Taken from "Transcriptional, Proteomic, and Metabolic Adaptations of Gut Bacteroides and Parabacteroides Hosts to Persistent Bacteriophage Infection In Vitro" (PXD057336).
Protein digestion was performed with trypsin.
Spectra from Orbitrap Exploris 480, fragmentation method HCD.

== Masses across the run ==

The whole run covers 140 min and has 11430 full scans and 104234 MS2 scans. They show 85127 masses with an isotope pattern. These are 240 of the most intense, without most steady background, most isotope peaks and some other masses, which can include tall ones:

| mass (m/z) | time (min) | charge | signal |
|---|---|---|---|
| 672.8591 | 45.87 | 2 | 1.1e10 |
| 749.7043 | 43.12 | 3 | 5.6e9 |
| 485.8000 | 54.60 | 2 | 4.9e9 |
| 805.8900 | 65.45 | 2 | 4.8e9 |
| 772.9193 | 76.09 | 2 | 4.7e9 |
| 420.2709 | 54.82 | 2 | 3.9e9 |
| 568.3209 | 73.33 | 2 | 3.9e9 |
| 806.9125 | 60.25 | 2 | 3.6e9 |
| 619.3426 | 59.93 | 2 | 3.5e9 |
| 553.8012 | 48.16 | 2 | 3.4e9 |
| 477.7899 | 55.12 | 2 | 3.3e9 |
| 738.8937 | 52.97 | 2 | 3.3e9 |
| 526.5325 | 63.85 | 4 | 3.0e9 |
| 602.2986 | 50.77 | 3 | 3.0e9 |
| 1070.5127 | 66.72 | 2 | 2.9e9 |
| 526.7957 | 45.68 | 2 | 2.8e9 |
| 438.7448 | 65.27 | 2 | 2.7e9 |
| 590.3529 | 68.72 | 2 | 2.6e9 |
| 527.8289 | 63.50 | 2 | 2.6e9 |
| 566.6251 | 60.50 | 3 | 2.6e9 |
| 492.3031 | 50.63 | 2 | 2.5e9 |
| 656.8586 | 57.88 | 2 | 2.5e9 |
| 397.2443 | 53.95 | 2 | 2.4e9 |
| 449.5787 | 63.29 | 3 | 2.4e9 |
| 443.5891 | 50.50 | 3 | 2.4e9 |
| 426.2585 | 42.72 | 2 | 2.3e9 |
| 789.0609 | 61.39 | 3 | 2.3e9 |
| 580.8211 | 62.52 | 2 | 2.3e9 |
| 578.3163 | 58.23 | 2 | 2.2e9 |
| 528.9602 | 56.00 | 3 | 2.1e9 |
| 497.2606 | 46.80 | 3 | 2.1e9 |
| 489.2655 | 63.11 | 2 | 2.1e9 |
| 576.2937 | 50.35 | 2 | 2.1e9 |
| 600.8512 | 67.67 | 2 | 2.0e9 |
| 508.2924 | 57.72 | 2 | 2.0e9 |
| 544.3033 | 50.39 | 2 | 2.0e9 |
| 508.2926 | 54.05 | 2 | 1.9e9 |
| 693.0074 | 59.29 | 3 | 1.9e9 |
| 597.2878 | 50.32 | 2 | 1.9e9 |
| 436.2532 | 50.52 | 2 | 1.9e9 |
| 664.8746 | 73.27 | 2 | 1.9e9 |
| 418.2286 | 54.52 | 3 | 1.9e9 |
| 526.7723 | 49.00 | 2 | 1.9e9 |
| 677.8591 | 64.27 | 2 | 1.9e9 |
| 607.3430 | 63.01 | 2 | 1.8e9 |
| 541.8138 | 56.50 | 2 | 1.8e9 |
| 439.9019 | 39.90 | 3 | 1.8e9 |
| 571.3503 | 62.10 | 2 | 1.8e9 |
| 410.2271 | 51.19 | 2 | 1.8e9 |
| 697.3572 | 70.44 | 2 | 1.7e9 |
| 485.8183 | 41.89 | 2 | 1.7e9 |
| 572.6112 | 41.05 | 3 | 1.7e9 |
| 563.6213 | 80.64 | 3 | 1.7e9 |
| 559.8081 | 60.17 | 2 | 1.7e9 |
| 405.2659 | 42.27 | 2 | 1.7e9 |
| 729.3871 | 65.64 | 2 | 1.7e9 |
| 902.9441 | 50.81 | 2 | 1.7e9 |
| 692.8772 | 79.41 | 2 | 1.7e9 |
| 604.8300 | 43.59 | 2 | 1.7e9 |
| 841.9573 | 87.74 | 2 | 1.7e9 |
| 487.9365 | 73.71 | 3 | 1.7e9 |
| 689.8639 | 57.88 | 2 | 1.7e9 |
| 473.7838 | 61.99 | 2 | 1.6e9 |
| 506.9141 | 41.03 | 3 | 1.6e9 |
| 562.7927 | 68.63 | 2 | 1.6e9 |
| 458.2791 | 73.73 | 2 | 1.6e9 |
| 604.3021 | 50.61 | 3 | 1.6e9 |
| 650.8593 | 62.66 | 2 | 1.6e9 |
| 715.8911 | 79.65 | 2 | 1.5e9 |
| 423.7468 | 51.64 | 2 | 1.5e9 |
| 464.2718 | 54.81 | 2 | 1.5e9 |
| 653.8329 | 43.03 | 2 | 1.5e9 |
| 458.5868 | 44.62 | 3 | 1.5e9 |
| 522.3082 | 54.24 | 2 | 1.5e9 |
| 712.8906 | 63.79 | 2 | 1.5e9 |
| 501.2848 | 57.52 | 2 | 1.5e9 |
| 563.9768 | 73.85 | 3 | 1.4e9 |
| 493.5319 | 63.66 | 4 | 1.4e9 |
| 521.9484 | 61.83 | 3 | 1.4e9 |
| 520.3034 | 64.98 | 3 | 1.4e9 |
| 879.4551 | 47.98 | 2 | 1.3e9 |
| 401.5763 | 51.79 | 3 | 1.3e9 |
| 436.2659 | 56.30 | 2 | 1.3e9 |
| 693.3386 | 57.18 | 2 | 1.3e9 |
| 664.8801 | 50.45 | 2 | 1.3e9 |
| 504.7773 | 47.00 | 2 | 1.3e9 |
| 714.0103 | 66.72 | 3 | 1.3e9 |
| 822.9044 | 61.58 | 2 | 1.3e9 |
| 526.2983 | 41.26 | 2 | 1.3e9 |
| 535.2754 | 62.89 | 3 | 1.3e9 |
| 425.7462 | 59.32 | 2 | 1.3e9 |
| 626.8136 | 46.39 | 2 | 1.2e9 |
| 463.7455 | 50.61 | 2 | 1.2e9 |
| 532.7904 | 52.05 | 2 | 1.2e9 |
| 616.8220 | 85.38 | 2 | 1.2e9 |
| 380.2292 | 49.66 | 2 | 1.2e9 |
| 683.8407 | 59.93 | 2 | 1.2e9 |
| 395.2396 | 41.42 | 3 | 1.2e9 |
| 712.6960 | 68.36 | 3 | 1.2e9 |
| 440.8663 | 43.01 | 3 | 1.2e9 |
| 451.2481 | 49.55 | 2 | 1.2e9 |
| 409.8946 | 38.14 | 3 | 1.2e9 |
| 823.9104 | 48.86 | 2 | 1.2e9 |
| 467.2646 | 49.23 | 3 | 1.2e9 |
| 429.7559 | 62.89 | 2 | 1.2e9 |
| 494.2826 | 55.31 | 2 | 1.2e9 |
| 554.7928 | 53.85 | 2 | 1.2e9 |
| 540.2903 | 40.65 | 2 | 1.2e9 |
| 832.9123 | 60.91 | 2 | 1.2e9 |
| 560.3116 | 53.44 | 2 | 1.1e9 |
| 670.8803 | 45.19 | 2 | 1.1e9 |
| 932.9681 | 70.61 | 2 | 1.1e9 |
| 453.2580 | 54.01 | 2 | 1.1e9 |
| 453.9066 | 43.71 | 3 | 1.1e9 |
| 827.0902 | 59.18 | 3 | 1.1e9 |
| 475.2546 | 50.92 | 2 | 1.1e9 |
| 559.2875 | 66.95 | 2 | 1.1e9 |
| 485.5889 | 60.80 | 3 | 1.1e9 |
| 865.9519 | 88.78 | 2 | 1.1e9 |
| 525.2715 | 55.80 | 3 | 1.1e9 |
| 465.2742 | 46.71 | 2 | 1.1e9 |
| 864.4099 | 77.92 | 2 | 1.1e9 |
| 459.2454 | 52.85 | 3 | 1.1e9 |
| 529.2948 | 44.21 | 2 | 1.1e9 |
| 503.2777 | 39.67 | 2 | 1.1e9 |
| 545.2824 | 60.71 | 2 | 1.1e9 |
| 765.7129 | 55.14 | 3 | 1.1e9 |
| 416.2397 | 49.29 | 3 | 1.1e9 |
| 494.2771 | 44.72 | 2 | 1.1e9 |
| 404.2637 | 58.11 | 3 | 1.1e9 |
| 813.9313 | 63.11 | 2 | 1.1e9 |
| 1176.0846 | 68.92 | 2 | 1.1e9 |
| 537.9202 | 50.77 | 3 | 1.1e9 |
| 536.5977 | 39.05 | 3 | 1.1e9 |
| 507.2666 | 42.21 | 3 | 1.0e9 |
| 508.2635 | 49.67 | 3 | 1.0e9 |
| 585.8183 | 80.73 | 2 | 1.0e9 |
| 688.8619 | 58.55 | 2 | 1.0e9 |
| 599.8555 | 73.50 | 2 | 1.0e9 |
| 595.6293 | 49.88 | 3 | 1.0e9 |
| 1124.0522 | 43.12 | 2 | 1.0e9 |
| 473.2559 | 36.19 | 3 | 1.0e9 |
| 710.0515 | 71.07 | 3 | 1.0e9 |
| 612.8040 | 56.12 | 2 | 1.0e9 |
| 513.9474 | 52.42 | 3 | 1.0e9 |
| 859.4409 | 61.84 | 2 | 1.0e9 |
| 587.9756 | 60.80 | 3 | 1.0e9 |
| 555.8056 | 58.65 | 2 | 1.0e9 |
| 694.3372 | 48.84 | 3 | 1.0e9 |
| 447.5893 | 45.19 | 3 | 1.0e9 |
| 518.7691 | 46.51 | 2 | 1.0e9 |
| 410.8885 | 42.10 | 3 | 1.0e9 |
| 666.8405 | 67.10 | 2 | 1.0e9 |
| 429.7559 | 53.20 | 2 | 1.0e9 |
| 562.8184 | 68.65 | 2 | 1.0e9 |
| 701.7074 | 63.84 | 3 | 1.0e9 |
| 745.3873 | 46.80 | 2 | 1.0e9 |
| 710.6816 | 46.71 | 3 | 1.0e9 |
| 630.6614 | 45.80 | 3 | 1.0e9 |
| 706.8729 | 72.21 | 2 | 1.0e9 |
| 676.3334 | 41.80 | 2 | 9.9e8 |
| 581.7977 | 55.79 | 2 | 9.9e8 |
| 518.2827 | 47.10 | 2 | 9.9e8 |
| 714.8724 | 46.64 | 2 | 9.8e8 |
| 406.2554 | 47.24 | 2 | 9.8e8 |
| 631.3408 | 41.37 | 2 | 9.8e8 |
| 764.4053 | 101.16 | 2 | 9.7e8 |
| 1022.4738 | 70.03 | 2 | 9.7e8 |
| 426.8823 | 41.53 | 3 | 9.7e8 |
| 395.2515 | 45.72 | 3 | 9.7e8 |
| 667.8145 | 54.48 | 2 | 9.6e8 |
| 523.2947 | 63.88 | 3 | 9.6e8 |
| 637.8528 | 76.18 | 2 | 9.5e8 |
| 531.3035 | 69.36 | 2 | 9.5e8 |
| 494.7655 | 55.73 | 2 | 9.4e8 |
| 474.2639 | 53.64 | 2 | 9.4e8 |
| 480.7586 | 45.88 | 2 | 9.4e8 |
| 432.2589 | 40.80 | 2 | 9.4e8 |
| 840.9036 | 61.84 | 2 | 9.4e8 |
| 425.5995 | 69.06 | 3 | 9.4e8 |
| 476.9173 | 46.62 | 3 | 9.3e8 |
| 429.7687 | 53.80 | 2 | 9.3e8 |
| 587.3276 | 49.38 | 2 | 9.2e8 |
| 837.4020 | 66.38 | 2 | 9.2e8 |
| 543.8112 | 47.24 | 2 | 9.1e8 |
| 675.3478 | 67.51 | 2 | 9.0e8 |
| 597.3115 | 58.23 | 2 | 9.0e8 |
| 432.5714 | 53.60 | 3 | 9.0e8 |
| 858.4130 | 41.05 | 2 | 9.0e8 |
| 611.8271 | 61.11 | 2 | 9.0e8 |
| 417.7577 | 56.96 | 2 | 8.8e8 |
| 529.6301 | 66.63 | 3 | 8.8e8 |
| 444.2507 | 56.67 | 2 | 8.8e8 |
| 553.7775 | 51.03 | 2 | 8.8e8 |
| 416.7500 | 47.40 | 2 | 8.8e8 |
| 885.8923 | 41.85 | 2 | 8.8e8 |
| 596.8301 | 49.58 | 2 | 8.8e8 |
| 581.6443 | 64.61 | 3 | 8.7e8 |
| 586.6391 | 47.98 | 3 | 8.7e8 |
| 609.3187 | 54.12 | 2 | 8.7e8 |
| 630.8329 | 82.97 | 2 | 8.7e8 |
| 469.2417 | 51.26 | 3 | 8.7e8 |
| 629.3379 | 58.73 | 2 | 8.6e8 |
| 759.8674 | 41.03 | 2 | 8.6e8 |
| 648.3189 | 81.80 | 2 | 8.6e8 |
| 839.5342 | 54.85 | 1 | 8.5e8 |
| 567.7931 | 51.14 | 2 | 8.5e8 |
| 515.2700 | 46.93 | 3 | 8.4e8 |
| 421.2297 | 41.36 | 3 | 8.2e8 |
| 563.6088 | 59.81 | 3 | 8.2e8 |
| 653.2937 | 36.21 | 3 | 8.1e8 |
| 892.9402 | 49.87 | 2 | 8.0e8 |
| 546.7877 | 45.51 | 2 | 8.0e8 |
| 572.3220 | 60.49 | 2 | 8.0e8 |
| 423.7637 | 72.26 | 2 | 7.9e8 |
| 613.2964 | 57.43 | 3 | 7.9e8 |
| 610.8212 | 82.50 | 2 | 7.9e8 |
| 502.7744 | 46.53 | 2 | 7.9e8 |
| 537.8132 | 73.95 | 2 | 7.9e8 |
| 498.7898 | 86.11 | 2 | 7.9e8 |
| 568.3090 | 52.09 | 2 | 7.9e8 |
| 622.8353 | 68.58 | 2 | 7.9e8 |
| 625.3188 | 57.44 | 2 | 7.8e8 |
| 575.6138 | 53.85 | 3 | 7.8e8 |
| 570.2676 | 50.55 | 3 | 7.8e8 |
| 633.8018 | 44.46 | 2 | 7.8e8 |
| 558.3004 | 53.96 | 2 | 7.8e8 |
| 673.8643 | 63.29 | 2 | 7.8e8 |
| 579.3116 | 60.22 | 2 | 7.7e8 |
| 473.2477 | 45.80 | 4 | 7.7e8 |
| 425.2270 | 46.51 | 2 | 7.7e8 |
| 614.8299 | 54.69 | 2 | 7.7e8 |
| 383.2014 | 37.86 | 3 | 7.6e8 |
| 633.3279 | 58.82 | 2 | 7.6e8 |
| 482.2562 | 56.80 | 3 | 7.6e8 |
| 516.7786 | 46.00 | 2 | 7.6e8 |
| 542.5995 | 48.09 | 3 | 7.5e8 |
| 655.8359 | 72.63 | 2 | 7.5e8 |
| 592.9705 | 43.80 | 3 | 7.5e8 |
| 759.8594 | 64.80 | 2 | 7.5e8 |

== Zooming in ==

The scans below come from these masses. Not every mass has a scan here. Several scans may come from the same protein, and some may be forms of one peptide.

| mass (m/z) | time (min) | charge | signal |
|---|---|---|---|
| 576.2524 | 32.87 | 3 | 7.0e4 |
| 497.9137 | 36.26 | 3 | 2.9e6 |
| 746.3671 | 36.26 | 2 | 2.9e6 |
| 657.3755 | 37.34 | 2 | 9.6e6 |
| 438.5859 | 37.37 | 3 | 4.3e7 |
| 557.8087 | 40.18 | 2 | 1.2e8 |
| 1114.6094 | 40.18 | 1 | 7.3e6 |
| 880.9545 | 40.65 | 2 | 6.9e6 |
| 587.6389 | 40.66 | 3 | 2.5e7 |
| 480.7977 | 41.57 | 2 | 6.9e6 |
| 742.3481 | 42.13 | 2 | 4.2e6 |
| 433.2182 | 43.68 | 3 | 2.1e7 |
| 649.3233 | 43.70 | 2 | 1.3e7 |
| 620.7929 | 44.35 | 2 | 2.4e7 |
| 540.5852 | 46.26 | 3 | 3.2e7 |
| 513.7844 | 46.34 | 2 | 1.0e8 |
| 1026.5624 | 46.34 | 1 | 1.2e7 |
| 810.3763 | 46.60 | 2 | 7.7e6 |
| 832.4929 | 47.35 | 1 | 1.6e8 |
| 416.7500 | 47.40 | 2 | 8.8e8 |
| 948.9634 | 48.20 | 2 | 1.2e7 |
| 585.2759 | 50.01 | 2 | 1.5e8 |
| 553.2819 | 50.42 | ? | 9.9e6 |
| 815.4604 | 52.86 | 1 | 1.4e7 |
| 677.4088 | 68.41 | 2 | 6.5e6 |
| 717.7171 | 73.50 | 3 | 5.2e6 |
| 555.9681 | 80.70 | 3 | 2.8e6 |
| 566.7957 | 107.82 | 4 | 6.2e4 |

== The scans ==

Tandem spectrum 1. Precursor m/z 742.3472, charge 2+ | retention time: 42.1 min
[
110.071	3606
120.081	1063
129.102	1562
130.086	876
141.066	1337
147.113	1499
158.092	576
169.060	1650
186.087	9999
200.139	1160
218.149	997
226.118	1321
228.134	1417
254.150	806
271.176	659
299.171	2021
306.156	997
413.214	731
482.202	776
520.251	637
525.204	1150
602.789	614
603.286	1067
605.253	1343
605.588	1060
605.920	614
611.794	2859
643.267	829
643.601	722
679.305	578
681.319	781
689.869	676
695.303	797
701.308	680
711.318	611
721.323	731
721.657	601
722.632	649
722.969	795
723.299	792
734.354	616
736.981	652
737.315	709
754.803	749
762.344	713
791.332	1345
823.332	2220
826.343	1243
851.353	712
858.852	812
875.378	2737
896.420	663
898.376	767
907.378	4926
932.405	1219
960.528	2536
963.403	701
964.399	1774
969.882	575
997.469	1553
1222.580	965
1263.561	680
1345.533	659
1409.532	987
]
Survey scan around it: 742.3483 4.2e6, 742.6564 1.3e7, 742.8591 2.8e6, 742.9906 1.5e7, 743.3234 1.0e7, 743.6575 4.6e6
Sequences that fit: {"FNPQTNTGQTYGR": 0.90}
Protein: histidine kinase (DWX27_01115, A0AAQ0LSV5, Bacteroides intestinalis)
Peak labels: {"imm F": 120.081, "y1-NH3": 158.092, "y11-H2O++": 602.789, "y11-NH3++": 603.286, "y11++": 611.794, "y8": 896.420, "y9": 997.469, "y11": 1222.580}
Likely also present: ANINPAHVDSEDHMESNM[Oxidation]AK (3+), giving y1 147.113, b2 186.087, y2 218.149, b3 299.171, b4 413.214, y6 695.303, y7 826.343, y8 963.403, b12 1263.561, y12 1409.532

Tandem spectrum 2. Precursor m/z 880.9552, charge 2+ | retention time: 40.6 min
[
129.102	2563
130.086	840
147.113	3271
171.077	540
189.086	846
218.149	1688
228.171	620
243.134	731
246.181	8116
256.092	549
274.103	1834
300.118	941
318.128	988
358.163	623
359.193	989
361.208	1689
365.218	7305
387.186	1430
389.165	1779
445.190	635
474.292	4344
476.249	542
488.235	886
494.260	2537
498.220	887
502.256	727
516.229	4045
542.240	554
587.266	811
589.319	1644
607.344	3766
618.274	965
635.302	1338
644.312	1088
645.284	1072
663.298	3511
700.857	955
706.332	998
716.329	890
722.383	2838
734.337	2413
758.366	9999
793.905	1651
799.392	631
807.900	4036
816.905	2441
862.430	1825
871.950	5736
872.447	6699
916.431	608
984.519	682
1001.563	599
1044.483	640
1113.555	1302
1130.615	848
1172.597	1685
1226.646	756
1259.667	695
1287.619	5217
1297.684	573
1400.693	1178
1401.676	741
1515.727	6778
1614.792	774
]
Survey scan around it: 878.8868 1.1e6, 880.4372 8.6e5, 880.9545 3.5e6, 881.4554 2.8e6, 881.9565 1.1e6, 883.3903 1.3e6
Sequences that fit: {"STEALEERQKDLDVK": 0.99}
Protein: C4-type zinc ribbon domain-containing protein (DWX27_05380, A0A3E4I7M2, Bacteroides intestinalis)
Peak labels: {"y1-H2O": 129.102, "y1-NH3": 130.086, "y1": 147.113, "b2-H2O": 171.077, "b2": 189.086, "y2-H2O": 228.171, "internal-LE": 243.134, "y2": 246.181, "b3-H2O": 300.118, "b3": 318.128, "y3": 361.208, "b4": 389.165, "y4": 474.292, "b5": 502.256, "y5": 589.319, "b11-H2O++": 635.302, "b11++": 644.312, "b12++": 700.857, "y12++": 722.383, "b13++": 758.366, "b14-NH3++": 799.392, "b14++": 807.900, "precursor-H2O++": 871.950, "precursor-NH3++": 872.447, "b8": 916.431, "y8": 1001.563, "b9": 1044.483, "y9": 1130.615, "b10": 1172.597, "y10": 1259.667, "b11": 1287.619, "b12": 1400.693, "b13": 1515.727, "b14": 1614.792}

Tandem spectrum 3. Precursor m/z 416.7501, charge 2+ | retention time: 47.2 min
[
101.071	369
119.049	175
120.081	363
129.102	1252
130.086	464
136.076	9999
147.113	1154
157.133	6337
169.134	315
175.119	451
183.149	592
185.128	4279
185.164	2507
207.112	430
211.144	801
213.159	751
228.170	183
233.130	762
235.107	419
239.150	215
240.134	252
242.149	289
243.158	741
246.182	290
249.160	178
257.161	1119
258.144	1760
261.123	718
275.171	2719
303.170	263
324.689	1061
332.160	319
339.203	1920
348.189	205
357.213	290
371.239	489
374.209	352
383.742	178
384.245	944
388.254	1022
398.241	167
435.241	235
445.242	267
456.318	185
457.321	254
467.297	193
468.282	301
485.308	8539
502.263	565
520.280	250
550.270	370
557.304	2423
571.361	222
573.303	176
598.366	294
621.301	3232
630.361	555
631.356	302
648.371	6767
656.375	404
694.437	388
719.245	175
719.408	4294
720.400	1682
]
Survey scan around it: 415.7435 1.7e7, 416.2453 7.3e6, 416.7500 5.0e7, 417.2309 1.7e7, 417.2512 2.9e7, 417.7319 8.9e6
Sequences that fit: {"LAYPIQK": 0.99}
Protein: Small ribosomal subunit protein bS6 (rpsF, A0A139KNN7, Bacteroides intestinalis)
Peak labels: {"imm Q": 101.071, "y1-H2O": 129.102, "y1-NH3": 130.086, "imm Y": 136.076, "y1": 147.113, "a2": 157.133, "internal-PI-CO": 183.149, "b2": 185.128, "internal-AY-CO": 207.112, "internal-PI": 211.144, "internal-YP-CO": 233.130, "internal-AY": 235.107, "internal-IQ": 242.149, "y4++": 243.158, "y2-H2O": 257.161, "y2-NH3": 258.144, "internal-YP": 261.123, "y2": 275.171, "y5++": 324.689, "internal-AYP": 332.160, "internal-PIQ": 339.203, "b3": 348.189, "internal-YPI": 374.209, "y3": 388.254, "b4": 445.242, "y4-H2O": 467.297, "y4-NH3": 468.282, "y4": 485.308, "internal-YPIQ": 502.263, "y5": 648.371, "y6": 719.408}

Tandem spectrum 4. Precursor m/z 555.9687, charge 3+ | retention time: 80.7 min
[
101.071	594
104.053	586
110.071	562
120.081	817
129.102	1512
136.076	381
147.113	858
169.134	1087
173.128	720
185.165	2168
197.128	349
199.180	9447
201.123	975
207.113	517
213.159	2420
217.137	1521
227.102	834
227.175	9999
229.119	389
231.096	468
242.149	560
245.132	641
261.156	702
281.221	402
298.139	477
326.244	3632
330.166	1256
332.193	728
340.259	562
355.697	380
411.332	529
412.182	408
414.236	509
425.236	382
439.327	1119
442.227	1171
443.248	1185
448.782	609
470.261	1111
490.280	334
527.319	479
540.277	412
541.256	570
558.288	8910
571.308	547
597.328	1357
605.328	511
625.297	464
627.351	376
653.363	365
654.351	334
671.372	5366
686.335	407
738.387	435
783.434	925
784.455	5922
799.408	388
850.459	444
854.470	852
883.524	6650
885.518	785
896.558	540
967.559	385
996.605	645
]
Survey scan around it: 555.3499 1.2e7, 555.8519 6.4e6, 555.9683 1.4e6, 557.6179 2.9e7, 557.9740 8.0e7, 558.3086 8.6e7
Sequences that fit: {"IMIDPELAGVTIEHK": 0.45, "IMIDPELAGVTLEHK": 0.45}
Mass alone cannot separate the I and L versions.
Protein: C4-type zinc ribbon domain-containing protein (DWX27_05380, A0A3E4I7M2, Bacteroides intestinalis)
Peak labels (top candidate): {"imm M": 104.053, "imm H": 110.071, "y1-H2O": 129.102, "y1": 147.113, "y3++": 207.113, "a2": 217.137, "b2": 245.132, "y11++": 597.328, "y5": 627.351, "y7": 783.434, "y8": 854.470, "y9": 967.559}
Likely also present: LLVILPEANK (2+), giving b2 227.175, y2 261.156, b3 326.244, y3 332.193, b4 439.327, y5 558.288, y6 671.372, y7 784.455, y8 883.524, y9 996.605

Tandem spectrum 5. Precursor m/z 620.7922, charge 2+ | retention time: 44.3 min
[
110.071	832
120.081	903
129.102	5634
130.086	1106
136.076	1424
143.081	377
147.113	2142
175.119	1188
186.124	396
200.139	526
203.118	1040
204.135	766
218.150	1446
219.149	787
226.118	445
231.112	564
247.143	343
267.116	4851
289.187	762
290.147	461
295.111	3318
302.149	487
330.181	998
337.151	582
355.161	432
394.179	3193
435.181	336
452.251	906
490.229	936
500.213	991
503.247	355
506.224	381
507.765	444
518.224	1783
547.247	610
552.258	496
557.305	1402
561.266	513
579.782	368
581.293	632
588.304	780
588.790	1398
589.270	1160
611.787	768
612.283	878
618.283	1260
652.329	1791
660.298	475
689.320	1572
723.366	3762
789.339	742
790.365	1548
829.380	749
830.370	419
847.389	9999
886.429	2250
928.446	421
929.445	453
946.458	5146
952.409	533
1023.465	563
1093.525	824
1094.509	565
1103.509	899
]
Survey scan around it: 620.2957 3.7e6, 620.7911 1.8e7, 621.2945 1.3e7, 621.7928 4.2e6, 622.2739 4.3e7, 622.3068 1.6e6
Sequences that fit: {"Q[Ammonia-loss]DKYAAEYAAK": 0.70}
Protein: Small ribosomal subunit protein bS6 (rpsF, A0A139KNN7, Bacteroides intestinalis), if the peptide is right
Peak labels: {"y1-H2O": 129.102, "y1-NH3": 130.086, "imm Y": 136.076, "y1": 147.113, "y2-H2O": 200.139, "y2": 218.150, "y3": 289.187, "b3-H2O": 337.151, "b3": 355.161, "y4": 452.251, "a4": 490.229, "b4-H2O": 500.213, "y9++": 507.765, "b4": 518.224, "y5": 581.293, "precursor-H2O++": 611.787, "precursor-NH3++": 612.283, "y6": 652.329, "b6": 660.298, "y7": 723.366, "b7": 789.339, "y8": 886.429, "b8": 952.409}

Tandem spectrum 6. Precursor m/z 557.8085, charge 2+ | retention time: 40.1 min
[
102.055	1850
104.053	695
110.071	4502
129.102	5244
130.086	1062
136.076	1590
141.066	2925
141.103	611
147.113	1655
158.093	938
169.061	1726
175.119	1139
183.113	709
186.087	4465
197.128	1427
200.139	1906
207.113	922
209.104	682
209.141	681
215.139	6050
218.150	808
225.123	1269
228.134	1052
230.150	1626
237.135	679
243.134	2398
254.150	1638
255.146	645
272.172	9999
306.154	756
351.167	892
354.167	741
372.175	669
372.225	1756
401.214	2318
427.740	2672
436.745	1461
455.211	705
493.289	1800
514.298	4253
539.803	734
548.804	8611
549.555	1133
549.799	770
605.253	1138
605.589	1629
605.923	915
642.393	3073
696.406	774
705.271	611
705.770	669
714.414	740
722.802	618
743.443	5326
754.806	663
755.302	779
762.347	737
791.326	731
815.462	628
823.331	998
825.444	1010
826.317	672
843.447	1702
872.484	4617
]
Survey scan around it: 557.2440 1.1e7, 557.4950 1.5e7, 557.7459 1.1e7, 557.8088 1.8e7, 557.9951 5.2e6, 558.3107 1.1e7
Sequences that fit: {"ELETKIEPR": 0.99}
Protein: C4-type zinc ribbon domain-containing protein (DWX27_05380, A0A3E4I7M2, Bacteroides intestinalis)
Peak labels: {"a1": 102.055, "y1-NH3": 158.093, "y1": 175.119, "a2": 215.139, "b2-H2O": 225.123, "internal-TK": 230.150, "b2": 243.134, "y2-NH3": 255.146, "y2": 272.172, "b3-H2O": 354.167, "b3": 372.175, "y6++": 372.225, "y3": 401.214, "y7-H2O++": 427.740, "y7++": 436.745, "b4-H2O": 455.211, "y8++": 493.289, "y4": 514.298, "precursor-H2O++": 548.804, "y5": 642.393, "y6": 743.443, "b7": 843.447, "y7": 872.484}

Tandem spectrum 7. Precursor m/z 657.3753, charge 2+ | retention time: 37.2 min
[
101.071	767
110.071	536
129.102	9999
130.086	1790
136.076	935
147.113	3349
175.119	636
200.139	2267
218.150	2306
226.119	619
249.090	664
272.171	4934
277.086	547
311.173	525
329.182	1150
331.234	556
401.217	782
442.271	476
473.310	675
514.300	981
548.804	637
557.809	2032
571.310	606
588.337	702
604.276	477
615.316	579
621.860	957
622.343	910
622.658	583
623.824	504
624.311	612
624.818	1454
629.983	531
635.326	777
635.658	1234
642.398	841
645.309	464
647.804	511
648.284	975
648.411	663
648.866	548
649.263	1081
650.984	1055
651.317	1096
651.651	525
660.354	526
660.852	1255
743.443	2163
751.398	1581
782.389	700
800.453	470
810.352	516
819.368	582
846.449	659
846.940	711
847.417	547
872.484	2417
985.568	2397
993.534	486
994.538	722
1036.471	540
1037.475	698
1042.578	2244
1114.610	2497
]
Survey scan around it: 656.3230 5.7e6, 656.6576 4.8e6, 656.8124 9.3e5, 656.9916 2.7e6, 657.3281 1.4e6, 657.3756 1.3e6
Relative to scan 6, the neutral mass is about 199.13 Da heavier. Recurring here: that scan's y1, y2, y3, y4, y5, y6 and y7. Moved by the same mass: that scan's b2 to 442.271 (b4 here), b3 to 571.310 (b5 here), b7 to 1042.578 (b9 here).
Sequences that fit: {"AKELETKIEPR": 0.99}
Protein: C4-type zinc ribbon domain-containing protein (DWX27_05380, A0A3E4I7M2, Bacteroides intestinalis)
Peak labels: {"y1": 175.119, "b2": 200.139, "y2": 272.171, "b3-H2O": 311.173, "b3": 329.182, "y3": 401.217, "b4": 442.271, "y4": 514.300, "y9-H2O++": 548.804, "y9++": 557.809, "b5": 571.310, "y10++": 621.860, "y5": 642.398, "precursor-NH3++": 648.866, "y6": 743.443, "b7": 800.453, "y7": 872.484, "y8": 985.568, "b9": 1042.578, "y9": 1114.610}
Likely also present: M[Oxidation]EKNEPTQNKYDAALAK (3+), giving y1 147.113, y2 218.150, b2 277.086, y3 331.234, y5 473.310, y6 588.337, y7 751.398, y9 993.534

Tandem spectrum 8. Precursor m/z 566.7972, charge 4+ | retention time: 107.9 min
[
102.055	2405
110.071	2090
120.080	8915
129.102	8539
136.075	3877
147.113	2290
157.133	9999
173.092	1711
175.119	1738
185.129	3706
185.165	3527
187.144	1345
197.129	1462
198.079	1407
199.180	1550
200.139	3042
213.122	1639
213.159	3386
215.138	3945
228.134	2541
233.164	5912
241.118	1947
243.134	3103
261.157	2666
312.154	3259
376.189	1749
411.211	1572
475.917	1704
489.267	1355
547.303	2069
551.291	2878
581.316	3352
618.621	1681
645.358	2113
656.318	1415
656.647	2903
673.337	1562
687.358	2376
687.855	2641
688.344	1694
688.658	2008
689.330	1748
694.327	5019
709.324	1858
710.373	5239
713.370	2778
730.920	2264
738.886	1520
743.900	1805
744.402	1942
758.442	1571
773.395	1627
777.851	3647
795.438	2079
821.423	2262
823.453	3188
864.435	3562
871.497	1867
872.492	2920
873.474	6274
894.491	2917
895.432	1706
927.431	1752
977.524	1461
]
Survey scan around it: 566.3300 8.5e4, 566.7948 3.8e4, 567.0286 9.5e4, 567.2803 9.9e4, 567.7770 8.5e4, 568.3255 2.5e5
Sequences that fit: unknown

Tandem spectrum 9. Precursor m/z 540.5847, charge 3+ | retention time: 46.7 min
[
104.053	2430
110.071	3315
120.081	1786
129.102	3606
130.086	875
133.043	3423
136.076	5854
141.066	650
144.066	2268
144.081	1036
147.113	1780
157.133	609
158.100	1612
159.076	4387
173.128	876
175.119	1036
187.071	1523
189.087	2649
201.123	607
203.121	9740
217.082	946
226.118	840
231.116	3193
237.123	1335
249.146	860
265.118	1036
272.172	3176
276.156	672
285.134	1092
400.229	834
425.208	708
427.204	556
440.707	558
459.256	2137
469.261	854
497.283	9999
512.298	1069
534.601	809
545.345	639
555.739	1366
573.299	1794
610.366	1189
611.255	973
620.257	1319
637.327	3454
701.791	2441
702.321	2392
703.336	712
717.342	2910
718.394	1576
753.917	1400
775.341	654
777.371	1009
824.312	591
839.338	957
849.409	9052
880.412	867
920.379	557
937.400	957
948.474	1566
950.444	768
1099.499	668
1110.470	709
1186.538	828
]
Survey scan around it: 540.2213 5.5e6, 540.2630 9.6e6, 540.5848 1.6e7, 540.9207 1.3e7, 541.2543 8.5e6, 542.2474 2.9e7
Sequences that fit: {"DAC[Carbamidomethyl]GGC[Carbamidomethyl]FNKIPPQR": 0.90}
Protein: C4-type zinc ribbon domain-containing protein (DWX27_05380, A0A3E4I7M2, Bacteroides intestinalis)
Peak labels: {"imm F": 120.081, "imm C(cam)": 133.043, "a2": 159.076, "y1": 175.119, "b2": 187.071, "y4++": 249.146, "y3": 400.229, "y4": 497.283, "y5": 610.366, "y11++": 637.327, "y12++": 717.342}
Likely also present: MVFENPQSK (2+), giving y1 147.113, b2 231.116, y4 459.256, y5 573.299, y7 849.409, y8 948.474

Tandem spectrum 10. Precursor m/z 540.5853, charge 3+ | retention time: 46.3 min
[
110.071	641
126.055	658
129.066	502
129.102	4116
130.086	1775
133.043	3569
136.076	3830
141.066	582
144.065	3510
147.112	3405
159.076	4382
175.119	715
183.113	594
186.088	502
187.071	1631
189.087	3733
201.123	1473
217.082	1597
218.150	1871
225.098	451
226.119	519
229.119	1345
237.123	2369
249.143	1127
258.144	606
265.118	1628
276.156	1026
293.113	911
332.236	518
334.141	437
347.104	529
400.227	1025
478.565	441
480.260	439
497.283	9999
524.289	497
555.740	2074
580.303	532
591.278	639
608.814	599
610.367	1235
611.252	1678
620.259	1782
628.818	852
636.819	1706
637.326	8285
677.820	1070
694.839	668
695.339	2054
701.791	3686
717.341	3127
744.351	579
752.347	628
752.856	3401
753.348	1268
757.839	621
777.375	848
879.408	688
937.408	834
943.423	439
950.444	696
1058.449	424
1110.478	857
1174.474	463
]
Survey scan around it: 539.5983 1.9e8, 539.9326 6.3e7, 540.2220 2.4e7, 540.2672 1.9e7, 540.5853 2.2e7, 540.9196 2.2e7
The same precursor as scan 9 and at about the same time. Recurring here: that scan's b2, y1, y3, y4, y4++, y5, y11++ and y12++.
Sequences that fit: {"DAC[Carbamidomethyl]GGC[Carbamidomethyl]FNKIPPQR": 0.99}
Protein: C4-type zinc ribbon domain-containing protein (DWX27_05380, A0A3E4I7M2, Bacteroides intestinalis)
Peak labels: {"imm C(cam)": 133.043, "a2": 159.076, "y1": 175.119, "b2": 187.071, "y4++": 249.143, "b3": 347.104, "y3": 400.227, "y12+++": 478.565, "y4-NH3": 480.260, "y4": 497.283, "y9++": 580.303, "y10++": 608.814, "y5": 610.367, "y11-NH3++": 628.818, "y11++": 637.326, "y12++": 717.341, "y13-NH3++": 744.351, "y13++": 752.856}

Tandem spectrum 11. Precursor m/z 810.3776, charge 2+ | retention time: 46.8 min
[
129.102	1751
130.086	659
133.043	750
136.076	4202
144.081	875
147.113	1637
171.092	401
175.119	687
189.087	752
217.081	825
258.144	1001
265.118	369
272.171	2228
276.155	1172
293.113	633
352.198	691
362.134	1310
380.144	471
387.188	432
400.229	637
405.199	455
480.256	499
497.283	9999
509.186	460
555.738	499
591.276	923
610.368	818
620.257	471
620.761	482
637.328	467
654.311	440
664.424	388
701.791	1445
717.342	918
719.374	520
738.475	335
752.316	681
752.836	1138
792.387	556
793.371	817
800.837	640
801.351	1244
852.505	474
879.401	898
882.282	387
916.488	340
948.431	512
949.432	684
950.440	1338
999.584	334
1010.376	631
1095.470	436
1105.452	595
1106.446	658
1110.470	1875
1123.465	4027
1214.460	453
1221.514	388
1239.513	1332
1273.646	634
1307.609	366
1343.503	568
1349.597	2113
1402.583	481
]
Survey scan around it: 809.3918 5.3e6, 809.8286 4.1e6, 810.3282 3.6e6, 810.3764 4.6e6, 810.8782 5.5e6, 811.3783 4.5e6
The same neutral mass as scan 10, in a different charge state. The peaks in common include scan 10's y1, y3, y4, y5, y11++ and y12++.
Sequences that fit: {"DAC[Carbamidomethyl]GGC[Carbamidomethyl]FNKIPPQR": 0.99}
Protein: C4-type zinc ribbon domain-containing protein (DWX27_05380, A0A3E4I7M2, Bacteroides intestinalis)
Peak labels: {"imm C(cam)": 133.043, "y1": 175.119, "y3": 400.229, "y4-NH3": 480.256, "y4": 497.283, "y5": 610.368, "y11++": 637.328, "y12++": 717.342, "y7": 852.505, "b8": 882.282, "y8": 999.584, "b9": 1010.376, "a10": 1095.470, "b10-H2O": 1105.452, "b10-NH3": 1106.446, "b10": 1123.465, "y11": 1273.646}
Likely also present: DTYEC[Carbamidomethyl]AC[Carbamidomethyl]KWEEK (2+), giving y1 147.113, b2 217.081, y2 276.155, b3 380.144, y3 405.199, b4 509.186, y4 591.276, y5 719.374, y6 879.401, y7 950.440, y8 1110.470, b9 1214.460, y9 1239.513, b10 1343.503, y10 1402.583

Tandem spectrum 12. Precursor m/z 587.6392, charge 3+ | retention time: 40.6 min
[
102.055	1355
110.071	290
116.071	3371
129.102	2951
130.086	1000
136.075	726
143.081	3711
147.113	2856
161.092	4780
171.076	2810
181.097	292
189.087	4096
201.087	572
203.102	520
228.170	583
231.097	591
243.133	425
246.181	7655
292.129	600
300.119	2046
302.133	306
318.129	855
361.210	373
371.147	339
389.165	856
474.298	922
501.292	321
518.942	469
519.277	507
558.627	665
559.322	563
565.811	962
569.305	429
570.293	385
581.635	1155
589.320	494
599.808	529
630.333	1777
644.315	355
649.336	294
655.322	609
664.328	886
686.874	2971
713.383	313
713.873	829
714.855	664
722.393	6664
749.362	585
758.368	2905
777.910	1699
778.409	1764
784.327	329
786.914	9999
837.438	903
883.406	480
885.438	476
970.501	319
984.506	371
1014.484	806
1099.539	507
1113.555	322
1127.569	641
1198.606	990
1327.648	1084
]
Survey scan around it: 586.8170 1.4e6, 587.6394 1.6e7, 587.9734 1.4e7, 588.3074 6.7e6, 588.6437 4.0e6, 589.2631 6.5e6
The same neutral mass as scan 2, in a different charge state and at about the same time. Recurring here: scan 2's b4, b11++, b13++, y1, y2, y3, y5 and y12++.
Sequences that fit: {"STEALEERQKDLDVK": 0.99}
Protein: C4-type zinc ribbon domain-containing protein (DWX27_05380, A0A3E4I7M2, Bacteroides intestinalis)
Peak labels: {"imm E": 102.055, "y1-H2O": 129.102, "y1-NH3": 130.086, "y1": 147.113, "a2": 161.092, "b2-H2O": 171.076, "b2": 189.087, "internal-EA": 201.087, "internal-TE-CO": 203.102, "y2-H2O": 228.170, "internal-TE": 231.097, "internal-LE": 243.133, "y2": 246.181, "b3-H2O": 300.119, "internal-TEA": 302.133, "b3": 318.129, "y3": 361.210, "b4": 389.165, "y8++": 501.292, "y14+++": 558.627, "y9++": 565.811, "precursor-H2O+++": 581.635, "y5": 589.320, "y10++": 630.333, "b11++": 644.315, "y11++": 686.874, "y12-H2O++": 713.383, "y12-NH3++": 713.873, "y12++": 722.393, "b13-H2O++": 749.362, "b13++": 758.368, "y13-H2O++": 777.910, "y13-H2O++ 13C": 778.409, "y13++": 786.914, "y14++": 837.438}

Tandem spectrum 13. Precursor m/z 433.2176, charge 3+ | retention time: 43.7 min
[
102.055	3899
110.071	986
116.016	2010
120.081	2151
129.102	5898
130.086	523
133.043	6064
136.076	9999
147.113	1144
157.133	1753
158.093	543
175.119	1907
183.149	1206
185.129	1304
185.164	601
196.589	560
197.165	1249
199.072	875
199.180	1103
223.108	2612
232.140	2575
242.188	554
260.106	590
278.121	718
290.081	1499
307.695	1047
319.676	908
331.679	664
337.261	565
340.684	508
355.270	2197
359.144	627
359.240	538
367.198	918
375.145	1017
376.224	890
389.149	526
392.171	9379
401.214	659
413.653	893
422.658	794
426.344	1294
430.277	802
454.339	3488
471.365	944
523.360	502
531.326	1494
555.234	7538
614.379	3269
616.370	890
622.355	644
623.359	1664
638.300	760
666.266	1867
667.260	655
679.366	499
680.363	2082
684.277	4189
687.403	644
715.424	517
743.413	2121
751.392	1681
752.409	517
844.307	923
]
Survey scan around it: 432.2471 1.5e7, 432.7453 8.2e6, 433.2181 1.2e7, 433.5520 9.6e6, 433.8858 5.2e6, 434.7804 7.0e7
Sequences that fit: {"KIIVC[Carbamidomethyl]EYC[Carbamidomethyl]GR": 0.99}
Protein: C4-type zinc ribbon domain-containing protein (DWX27_05380, A0A3E4I7M2, Bacteroides intestinalis)
Peak labels: {"imm E": 102.055, "imm C(cam)": 133.043, "imm Y": 136.076, "y1-NH3": 158.093, "y1": 175.119, "y3++": 196.589, "y2": 232.140, "b2": 242.188, "internal-VC[Carbamidomethyl]": 260.106, "y4++": 278.121, "internal-C[Carbamidomethyl]E": 290.081, "b3-H2O": 337.261, "b3": 355.270, "y3-NH3": 375.145, "internal-VC[Carbamidomethyl]E": 389.149, "y3": 392.171, "y6-H2O++": 413.653, "y6++": 422.658, "a4": 426.344, "b4": 454.339, "y4": 555.234, "y5-H2O": 666.266, "y5": 684.277, "b6": 743.413, "y6": 844.307}

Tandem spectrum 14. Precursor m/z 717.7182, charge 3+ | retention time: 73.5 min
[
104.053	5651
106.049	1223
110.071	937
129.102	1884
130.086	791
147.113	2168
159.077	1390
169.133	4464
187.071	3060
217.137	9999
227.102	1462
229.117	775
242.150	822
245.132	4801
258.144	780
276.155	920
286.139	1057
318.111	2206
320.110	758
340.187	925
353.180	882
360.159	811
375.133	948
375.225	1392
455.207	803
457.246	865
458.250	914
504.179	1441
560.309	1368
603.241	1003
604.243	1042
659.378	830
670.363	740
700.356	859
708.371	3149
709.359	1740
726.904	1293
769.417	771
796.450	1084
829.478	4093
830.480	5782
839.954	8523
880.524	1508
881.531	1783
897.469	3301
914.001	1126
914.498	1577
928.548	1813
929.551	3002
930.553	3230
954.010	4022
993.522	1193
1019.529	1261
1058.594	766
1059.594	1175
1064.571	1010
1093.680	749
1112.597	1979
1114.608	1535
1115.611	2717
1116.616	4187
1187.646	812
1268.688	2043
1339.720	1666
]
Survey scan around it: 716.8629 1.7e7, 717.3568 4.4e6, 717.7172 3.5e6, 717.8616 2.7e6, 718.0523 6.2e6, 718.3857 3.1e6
Sequences that fit: {"IMIDPELAGVTIEHKEEVK": 0.50, "IMIDPELAGVTLEHKEEVK": 0.50}
Mass alone cannot separate the I and L versions.
Protein: C4-type zinc ribbon domain-containing protein (DWX27_05380, A0A3E4I7M2, Bacteroides intestinalis)
Peak labels (top candidate): {"imm M": 104.053, "imm H": 110.071, "y1-H2O": 129.102, "y1-NH3": 130.086, "y1": 147.113, "a2": 217.137, "internal-PE": 227.102, "internal-ID": 229.117, "internal-LAG": 242.150, "b2": 245.132, "internal-KE": 258.144, "internal-PEL": 340.187, "internal-MID": 360.159, "y3": 375.225, "y12++": 670.363, "y13++": 726.904, "y6": 769.417, "y15++": 839.954, "y16++": 897.469, "y17++": 954.010, "y18++": 1019.529, "y9": 1112.597, "y11": 1268.688, "y12": 1339.720}
Likely also present: DAMGEVIGANVVEK (2+), giving b2 187.071, y2 276.155, b3 318.111, b4 375.133, b5 504.179, b6 603.241, y8 829.478, y9 928.548, y11 1114.608

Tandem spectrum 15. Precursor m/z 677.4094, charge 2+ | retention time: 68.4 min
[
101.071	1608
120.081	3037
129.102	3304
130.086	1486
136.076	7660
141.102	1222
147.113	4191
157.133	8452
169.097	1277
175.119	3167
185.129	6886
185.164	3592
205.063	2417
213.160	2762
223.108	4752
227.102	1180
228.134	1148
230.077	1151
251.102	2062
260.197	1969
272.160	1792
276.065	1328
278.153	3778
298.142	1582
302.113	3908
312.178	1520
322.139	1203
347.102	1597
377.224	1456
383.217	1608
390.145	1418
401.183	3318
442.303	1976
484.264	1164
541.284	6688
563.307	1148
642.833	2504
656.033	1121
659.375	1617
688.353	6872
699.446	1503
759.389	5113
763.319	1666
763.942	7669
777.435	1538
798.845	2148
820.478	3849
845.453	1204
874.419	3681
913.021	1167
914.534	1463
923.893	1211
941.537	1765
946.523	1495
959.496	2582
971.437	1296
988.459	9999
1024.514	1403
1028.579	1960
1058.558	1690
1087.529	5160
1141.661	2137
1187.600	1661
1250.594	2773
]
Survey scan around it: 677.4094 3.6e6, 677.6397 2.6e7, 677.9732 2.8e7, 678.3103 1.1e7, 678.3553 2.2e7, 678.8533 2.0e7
Sequences that fit: {"VILNNTGSLPVVK": 0.90}
Protein: histidine kinase (DWX27_01115, A0AAQ0LSV5, Bacteroides intestinalis)
Peak labels: {"y1-H2O": 129.102, "y1-NH3": 130.086, "y1": 147.113, "a2": 185.164, "b2": 213.160, "y4": 442.303, "y7": 699.446, "y9": 914.534, "y10": 1028.579, "y11": 1141.661}
Likely also present: LASYADC[Carbamidomethyl]YVNDAFGTAHR (3+), giving y1 175.119, b2 185.129, b3 272.160, y2 312.178, y3 383.217, y4 484.264, y5 541.284, y6 688.353, y7 759.389, y8 874.419, y9 988.459, y10 1087.529, y11 1250.594

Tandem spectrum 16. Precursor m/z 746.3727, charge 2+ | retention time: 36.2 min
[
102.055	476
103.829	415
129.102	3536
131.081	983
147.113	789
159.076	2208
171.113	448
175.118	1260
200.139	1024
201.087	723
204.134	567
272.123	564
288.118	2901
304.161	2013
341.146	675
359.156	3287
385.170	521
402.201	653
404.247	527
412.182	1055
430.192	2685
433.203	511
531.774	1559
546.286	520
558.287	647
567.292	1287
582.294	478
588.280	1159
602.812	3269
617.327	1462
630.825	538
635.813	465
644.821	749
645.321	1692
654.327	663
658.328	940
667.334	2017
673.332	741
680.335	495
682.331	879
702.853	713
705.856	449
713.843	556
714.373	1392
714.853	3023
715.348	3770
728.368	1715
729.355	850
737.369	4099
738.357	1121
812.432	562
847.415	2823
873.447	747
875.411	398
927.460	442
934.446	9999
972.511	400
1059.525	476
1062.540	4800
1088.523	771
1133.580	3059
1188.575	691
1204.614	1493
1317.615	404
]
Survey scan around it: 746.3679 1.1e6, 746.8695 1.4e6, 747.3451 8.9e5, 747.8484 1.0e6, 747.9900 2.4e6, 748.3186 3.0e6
Sequences that fit: {"SAEAAKSTEALEER": 0.90}
Protein: C4-type zinc ribbon domain-containing protein (DWX27_05380, A0A3E4I7M2, Bacteroides intestinalis)
Peak labels: {"imm E": 102.055, "a2": 131.081, "b2": 159.076, "y1": 175.118, "internal-AK": 200.139, "internal-AE": 201.087, "internal-AEA": 272.123, "b3": 288.118, "y2": 304.161, "b4-H2O": 341.146, "b4": 359.156, "a5": 402.201, "b5-H2O": 412.182, "b5": 430.192, "y3": 433.203, "y9++": 531.774, "y4": 546.286, "b6": 558.287, "y10++": 567.292, "y11++": 602.812, "y5": 617.327, "b7": 645.321, "y12-H2O++": 658.328, "y12++": 667.334, "y13++": 702.853, "precursor-H2O++": 737.369, "y7": 847.415, "b9": 875.411, "y8": 934.446, "b11": 1059.525, "y9": 1062.540, "y10": 1133.580, "b12": 1188.575, "y11": 1204.614, "b13": 1317.615}

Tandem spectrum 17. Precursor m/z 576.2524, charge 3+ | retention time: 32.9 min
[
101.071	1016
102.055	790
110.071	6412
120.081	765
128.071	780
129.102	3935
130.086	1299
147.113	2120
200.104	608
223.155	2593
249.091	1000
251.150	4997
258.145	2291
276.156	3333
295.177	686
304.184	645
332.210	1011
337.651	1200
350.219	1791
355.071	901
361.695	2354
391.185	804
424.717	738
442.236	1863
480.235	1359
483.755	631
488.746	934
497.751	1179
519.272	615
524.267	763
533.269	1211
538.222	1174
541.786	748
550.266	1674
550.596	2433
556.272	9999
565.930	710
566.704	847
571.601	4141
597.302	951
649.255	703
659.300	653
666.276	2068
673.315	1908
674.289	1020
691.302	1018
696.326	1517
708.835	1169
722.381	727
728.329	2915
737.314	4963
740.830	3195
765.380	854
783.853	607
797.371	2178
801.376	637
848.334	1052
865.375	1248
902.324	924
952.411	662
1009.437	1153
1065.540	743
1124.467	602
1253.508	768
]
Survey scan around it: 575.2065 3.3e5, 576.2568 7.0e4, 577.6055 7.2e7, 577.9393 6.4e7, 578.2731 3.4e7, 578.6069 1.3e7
Sequences that fit: {"TPGEAEM[Oxidation]EGLYEQEK": 0.60}
Protein: Helix-turn-helix transcriptional regulator (GA424_13345, A0A6A2RPC7, Bacteroides xylanisolvens), if the peptide is right
Peak labels: {"imm Q": 101.071, "imm E": 102.055, "y1-H2O": 129.102, "y1-NH3": 130.086, "y1": 147.113, "y2-H2O": 258.145, "y2": 276.156, "y7-H2O++": 424.717, "y5": 696.326}

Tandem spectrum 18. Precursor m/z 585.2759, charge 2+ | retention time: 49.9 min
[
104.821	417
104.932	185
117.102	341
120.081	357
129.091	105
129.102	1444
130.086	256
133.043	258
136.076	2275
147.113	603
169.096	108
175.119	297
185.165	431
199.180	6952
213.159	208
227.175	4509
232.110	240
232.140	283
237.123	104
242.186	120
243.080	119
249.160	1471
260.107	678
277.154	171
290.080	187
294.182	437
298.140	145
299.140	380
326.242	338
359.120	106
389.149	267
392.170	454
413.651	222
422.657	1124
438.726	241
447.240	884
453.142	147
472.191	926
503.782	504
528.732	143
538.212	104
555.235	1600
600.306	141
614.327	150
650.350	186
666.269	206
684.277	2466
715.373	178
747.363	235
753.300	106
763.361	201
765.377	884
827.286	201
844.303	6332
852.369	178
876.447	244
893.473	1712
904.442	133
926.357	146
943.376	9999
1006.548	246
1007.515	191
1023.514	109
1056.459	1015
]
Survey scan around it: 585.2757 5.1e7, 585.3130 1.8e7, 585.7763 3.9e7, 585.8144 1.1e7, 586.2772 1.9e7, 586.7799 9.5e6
Compared with scan 13, the neutral mass is about 128.09 Da lighter. Shared peaks include scan 13's y1, y2, y3, y4, y5, y6 and y6++. Moved by the same mass: that scan's b3 to 227.175 (b2 here), b4 to 326.242 (b3 here).
Sequences that fit: {"IIVC[Carbamidomethyl]EYC[Carbamidomethyl]GR": 0.99}
Protein: C4-type zinc ribbon domain-containing protein (DWX27_05380, A0A3E4I7M2, Bacteroides intestinalis)
Peak labels: {"imm C(cam)": 133.043, "imm Y": 136.076, "y1": 175.119, "internal-IV-CO": 185.165, "a2": 199.180, "internal-IV": 213.159, "b2": 227.175, "internal-VC[Carbamidomethyl]-CO": 232.110, "y2": 232.140, "internal-VC[Carbamidomethyl]": 260.107, "internal-C[Carbamidomethyl]E": 290.080, "b3": 326.242, "internal-VC[Carbamidomethyl]E": 389.149, "y3": 392.170, "y6-H2O++": 413.651, "y6++": 422.657, "internal-C[Carbamidomethyl]EY": 453.142, "y7++": 472.191, "y8++": 528.732, "y4-NH3": 538.212, "y4": 555.235, "y5-H2O": 666.269, "y5": 684.277, "y6-NH3": 827.286, "y6": 844.303, "y7-NH3": 926.357, "y7": 943.376, "y8": 1056.459}
Likely also present: YLKDNELFK (2+), giving y1 147.113, b2 277.154, y2 294.182, y5 650.350, b6 763.361, y6 765.377, b7 876.447, y7 893.473, b8 1023.514

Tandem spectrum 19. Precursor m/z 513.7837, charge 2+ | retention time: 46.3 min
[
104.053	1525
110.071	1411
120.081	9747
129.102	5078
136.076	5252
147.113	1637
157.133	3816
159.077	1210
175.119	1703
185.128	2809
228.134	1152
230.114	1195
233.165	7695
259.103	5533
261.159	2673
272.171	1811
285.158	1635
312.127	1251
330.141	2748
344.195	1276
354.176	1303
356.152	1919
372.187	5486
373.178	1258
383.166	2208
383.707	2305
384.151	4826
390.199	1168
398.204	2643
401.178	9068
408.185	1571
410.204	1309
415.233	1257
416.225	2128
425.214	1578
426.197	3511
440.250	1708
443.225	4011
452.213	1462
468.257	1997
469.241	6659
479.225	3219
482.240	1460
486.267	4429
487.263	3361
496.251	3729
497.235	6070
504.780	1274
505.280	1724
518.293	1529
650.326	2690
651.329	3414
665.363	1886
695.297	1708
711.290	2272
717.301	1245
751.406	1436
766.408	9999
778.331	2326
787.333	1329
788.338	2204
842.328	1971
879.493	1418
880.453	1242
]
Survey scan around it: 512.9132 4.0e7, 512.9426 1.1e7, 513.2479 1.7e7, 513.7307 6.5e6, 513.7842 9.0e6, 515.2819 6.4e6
Sequences that fit: {"FLTFKQDK": 0.99}
Protein: Small ribosomal subunit protein bS6 (rpsF, A0A139KNN7, Bacteroides intestinalis)
Peak labels: {"imm F": 120.081, "y1-H2O": 129.102, "y1": 147.113, "a2": 233.165, "b2": 261.159, "b3-H2O": 344.195, "y3-H2O": 372.187, "y6++": 383.707, "y3": 390.199, "y7++": 440.250, "precursor-H2O++": 504.780, "internal-TFKQ": 505.280, "y4": 518.293, "y5": 665.363, "y6": 766.408, "y7": 879.493, "b7": 880.453}
Likely also present: HFDGTTGAVYASPGR (3+), giving y1 175.119, y4 416.225, y5 487.263, y6 650.326, b8 787.333

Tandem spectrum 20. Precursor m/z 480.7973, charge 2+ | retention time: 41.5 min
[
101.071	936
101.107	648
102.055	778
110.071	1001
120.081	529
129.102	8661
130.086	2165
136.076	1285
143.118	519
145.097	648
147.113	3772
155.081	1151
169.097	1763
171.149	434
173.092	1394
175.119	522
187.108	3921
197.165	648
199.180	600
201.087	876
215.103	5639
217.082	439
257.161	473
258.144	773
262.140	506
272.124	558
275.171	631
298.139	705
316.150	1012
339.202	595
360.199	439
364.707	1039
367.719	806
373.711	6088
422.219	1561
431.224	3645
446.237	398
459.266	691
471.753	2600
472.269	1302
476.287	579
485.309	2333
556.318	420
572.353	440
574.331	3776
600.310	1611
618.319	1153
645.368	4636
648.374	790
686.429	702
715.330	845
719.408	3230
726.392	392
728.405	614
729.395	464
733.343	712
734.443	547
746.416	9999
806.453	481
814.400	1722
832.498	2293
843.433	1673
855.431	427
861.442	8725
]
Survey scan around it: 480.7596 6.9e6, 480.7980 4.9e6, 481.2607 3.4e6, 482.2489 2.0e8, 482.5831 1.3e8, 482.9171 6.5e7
Against scan 3, the neutral mass is about 128.09 Da heavier. The peaks in common include scan 3's y1, y2, y4, y5 and y6. Moved by the same mass: scan 3's b3 to 476.287 (b4 here).
Sequences that fit: {"KLAYPIQK": 0.99}
Protein: Small ribosomal subunit protein bS6 (rpsF, A0A139KNN7, Bacteroides intestinalis)
Peak labels: {"imm Q": 101.071, "a1": 101.107, "y1-H2O": 129.102, "y1-NH3": 130.086, "imm Y": 136.076, "y1": 147.113, "y2-H2O": 257.161, "y2-NH3": 258.144, "y2": 275.171, "b4-NH3": 459.266, "b4": 476.287, "y4": 485.309, "b5-NH3": 556.318, "y5": 648.374, "b6": 686.429, "y6": 719.408, "y7": 832.498}

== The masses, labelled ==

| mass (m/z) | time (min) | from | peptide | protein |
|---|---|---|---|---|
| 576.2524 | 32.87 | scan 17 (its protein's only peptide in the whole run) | TPGEAEM[Oxidation]EGLYEQEK (uncertain) | Helix-turn-helix transcriptional regulator (A0A6A2RPC7), if the peptide is right (rests on one peptide) |
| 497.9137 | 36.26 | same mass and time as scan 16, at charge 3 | SAEAAKSTEALEER | C4-type zinc ribbon domain-containing protein (A0A3E4I7M2) |
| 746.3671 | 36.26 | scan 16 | SAEAAKSTEALEER | C4-type zinc ribbon domain-containing protein (A0A3E4I7M2) |
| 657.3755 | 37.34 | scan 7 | AKELETKIEPR | C4-type zinc ribbon domain-containing protein (A0A3E4I7M2) |
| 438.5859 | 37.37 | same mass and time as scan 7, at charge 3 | AKELETKIEPR | C4-type zinc ribbon domain-containing protein (A0A3E4I7M2) |
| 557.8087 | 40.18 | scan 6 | ELETKIEPR | C4-type zinc ribbon domain-containing protein (A0A3E4I7M2) |
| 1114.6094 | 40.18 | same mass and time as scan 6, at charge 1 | ELETKIEPR | C4-type zinc ribbon domain-containing protein (A0A3E4I7M2) |
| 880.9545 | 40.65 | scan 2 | STEALEERQKDLDVK | C4-type zinc ribbon domain-containing protein (A0A3E4I7M2) |
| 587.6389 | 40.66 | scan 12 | STEALEERQKDLDVK | C4-type zinc ribbon domain-containing protein (A0A3E4I7M2) |
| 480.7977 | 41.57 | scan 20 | KLAYPIQK | rpsF |
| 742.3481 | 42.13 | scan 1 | FNPQTNTGQTYGR | histidine kinase (A0AAQ0LSV5) |
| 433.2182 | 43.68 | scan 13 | KIIVC[Carbamidomethyl]EYC[Carbamidomethyl]GR | C4-type zinc ribbon domain-containing protein (A0A3E4I7M2) |
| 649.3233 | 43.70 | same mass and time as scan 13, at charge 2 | KIIVC[Carbamidomethyl]EYC[Carbamidomethyl]GR | C4-type zinc ribbon domain-containing protein (A0A3E4I7M2) |
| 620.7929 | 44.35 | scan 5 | Q[Ammonia-loss]DKYAAEYAAK (uncertain) | rpsF, if the peptide is right |
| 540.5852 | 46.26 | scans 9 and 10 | DAC[Carbamidomethyl]GGC[Carbamidomethyl]FNKIPPQR | C4-type zinc ribbon domain-containing protein (A0A3E4I7M2) |
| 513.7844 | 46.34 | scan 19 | FLTFKQDK | rpsF |
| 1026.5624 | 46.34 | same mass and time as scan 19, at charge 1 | FLTFKQDK | rpsF |
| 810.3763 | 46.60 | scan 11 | DAC[Carbamidomethyl]GGC[Carbamidomethyl]FNKIPPQR | C4-type zinc ribbon domain-containing protein (A0A3E4I7M2) |
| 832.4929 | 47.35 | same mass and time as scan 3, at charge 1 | LAYPIQK | rpsF |
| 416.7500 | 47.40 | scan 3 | LAYPIQK | rpsF |
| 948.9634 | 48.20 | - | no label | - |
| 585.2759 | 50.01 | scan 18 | IIVC[Carbamidomethyl]EYC[Carbamidomethyl]GR | C4-type zinc ribbon domain-containing protein (A0A3E4I7M2) |
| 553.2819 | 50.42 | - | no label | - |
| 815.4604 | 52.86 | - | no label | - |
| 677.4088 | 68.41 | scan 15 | VILNNTGSLPVVK | histidine kinase (A0AAQ0LSV5) |
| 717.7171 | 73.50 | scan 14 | IMIDPELAGVTIEHKEEVK (I or L uncertain) | C4-type zinc ribbon domain-containing protein (A0A3E4I7M2) |
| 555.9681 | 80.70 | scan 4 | IMIDPELAGVTIEHK (I or L uncertain) | C4-type zinc ribbon domain-containing protein (A0A3E4I7M2) |
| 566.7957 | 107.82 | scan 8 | no label | - |

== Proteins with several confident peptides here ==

- Scans 1 and 15: 2 peptides of histidine kinase (DWX27_01115, A0AAQ0LSV5, Bacteroides intestinalis). These scans cover residues 469-481 and 607-619 of its 1353 residues.
- Scans 2, 4, 6, 7, 9, 10, 11, 12, 13, 14, 16 and 18: 9 peptides of C4-type zinc ribbon domain-containing protein (DWX27_05380, A0A3E4I7M2, Bacteroides intestinalis). These scans cover residues 135-155, 177-187, 211-224 and 233-261 of its 272 residues.
- Scans 3, 19 and 20: 3 peptides of Small ribosomal subunit protein bS6 (rpsF, A0A139KNN7, Bacteroides intestinalis). These scans cover residues 47-54 and 88-95 of its 114 residues. Scan 5 may belong here too.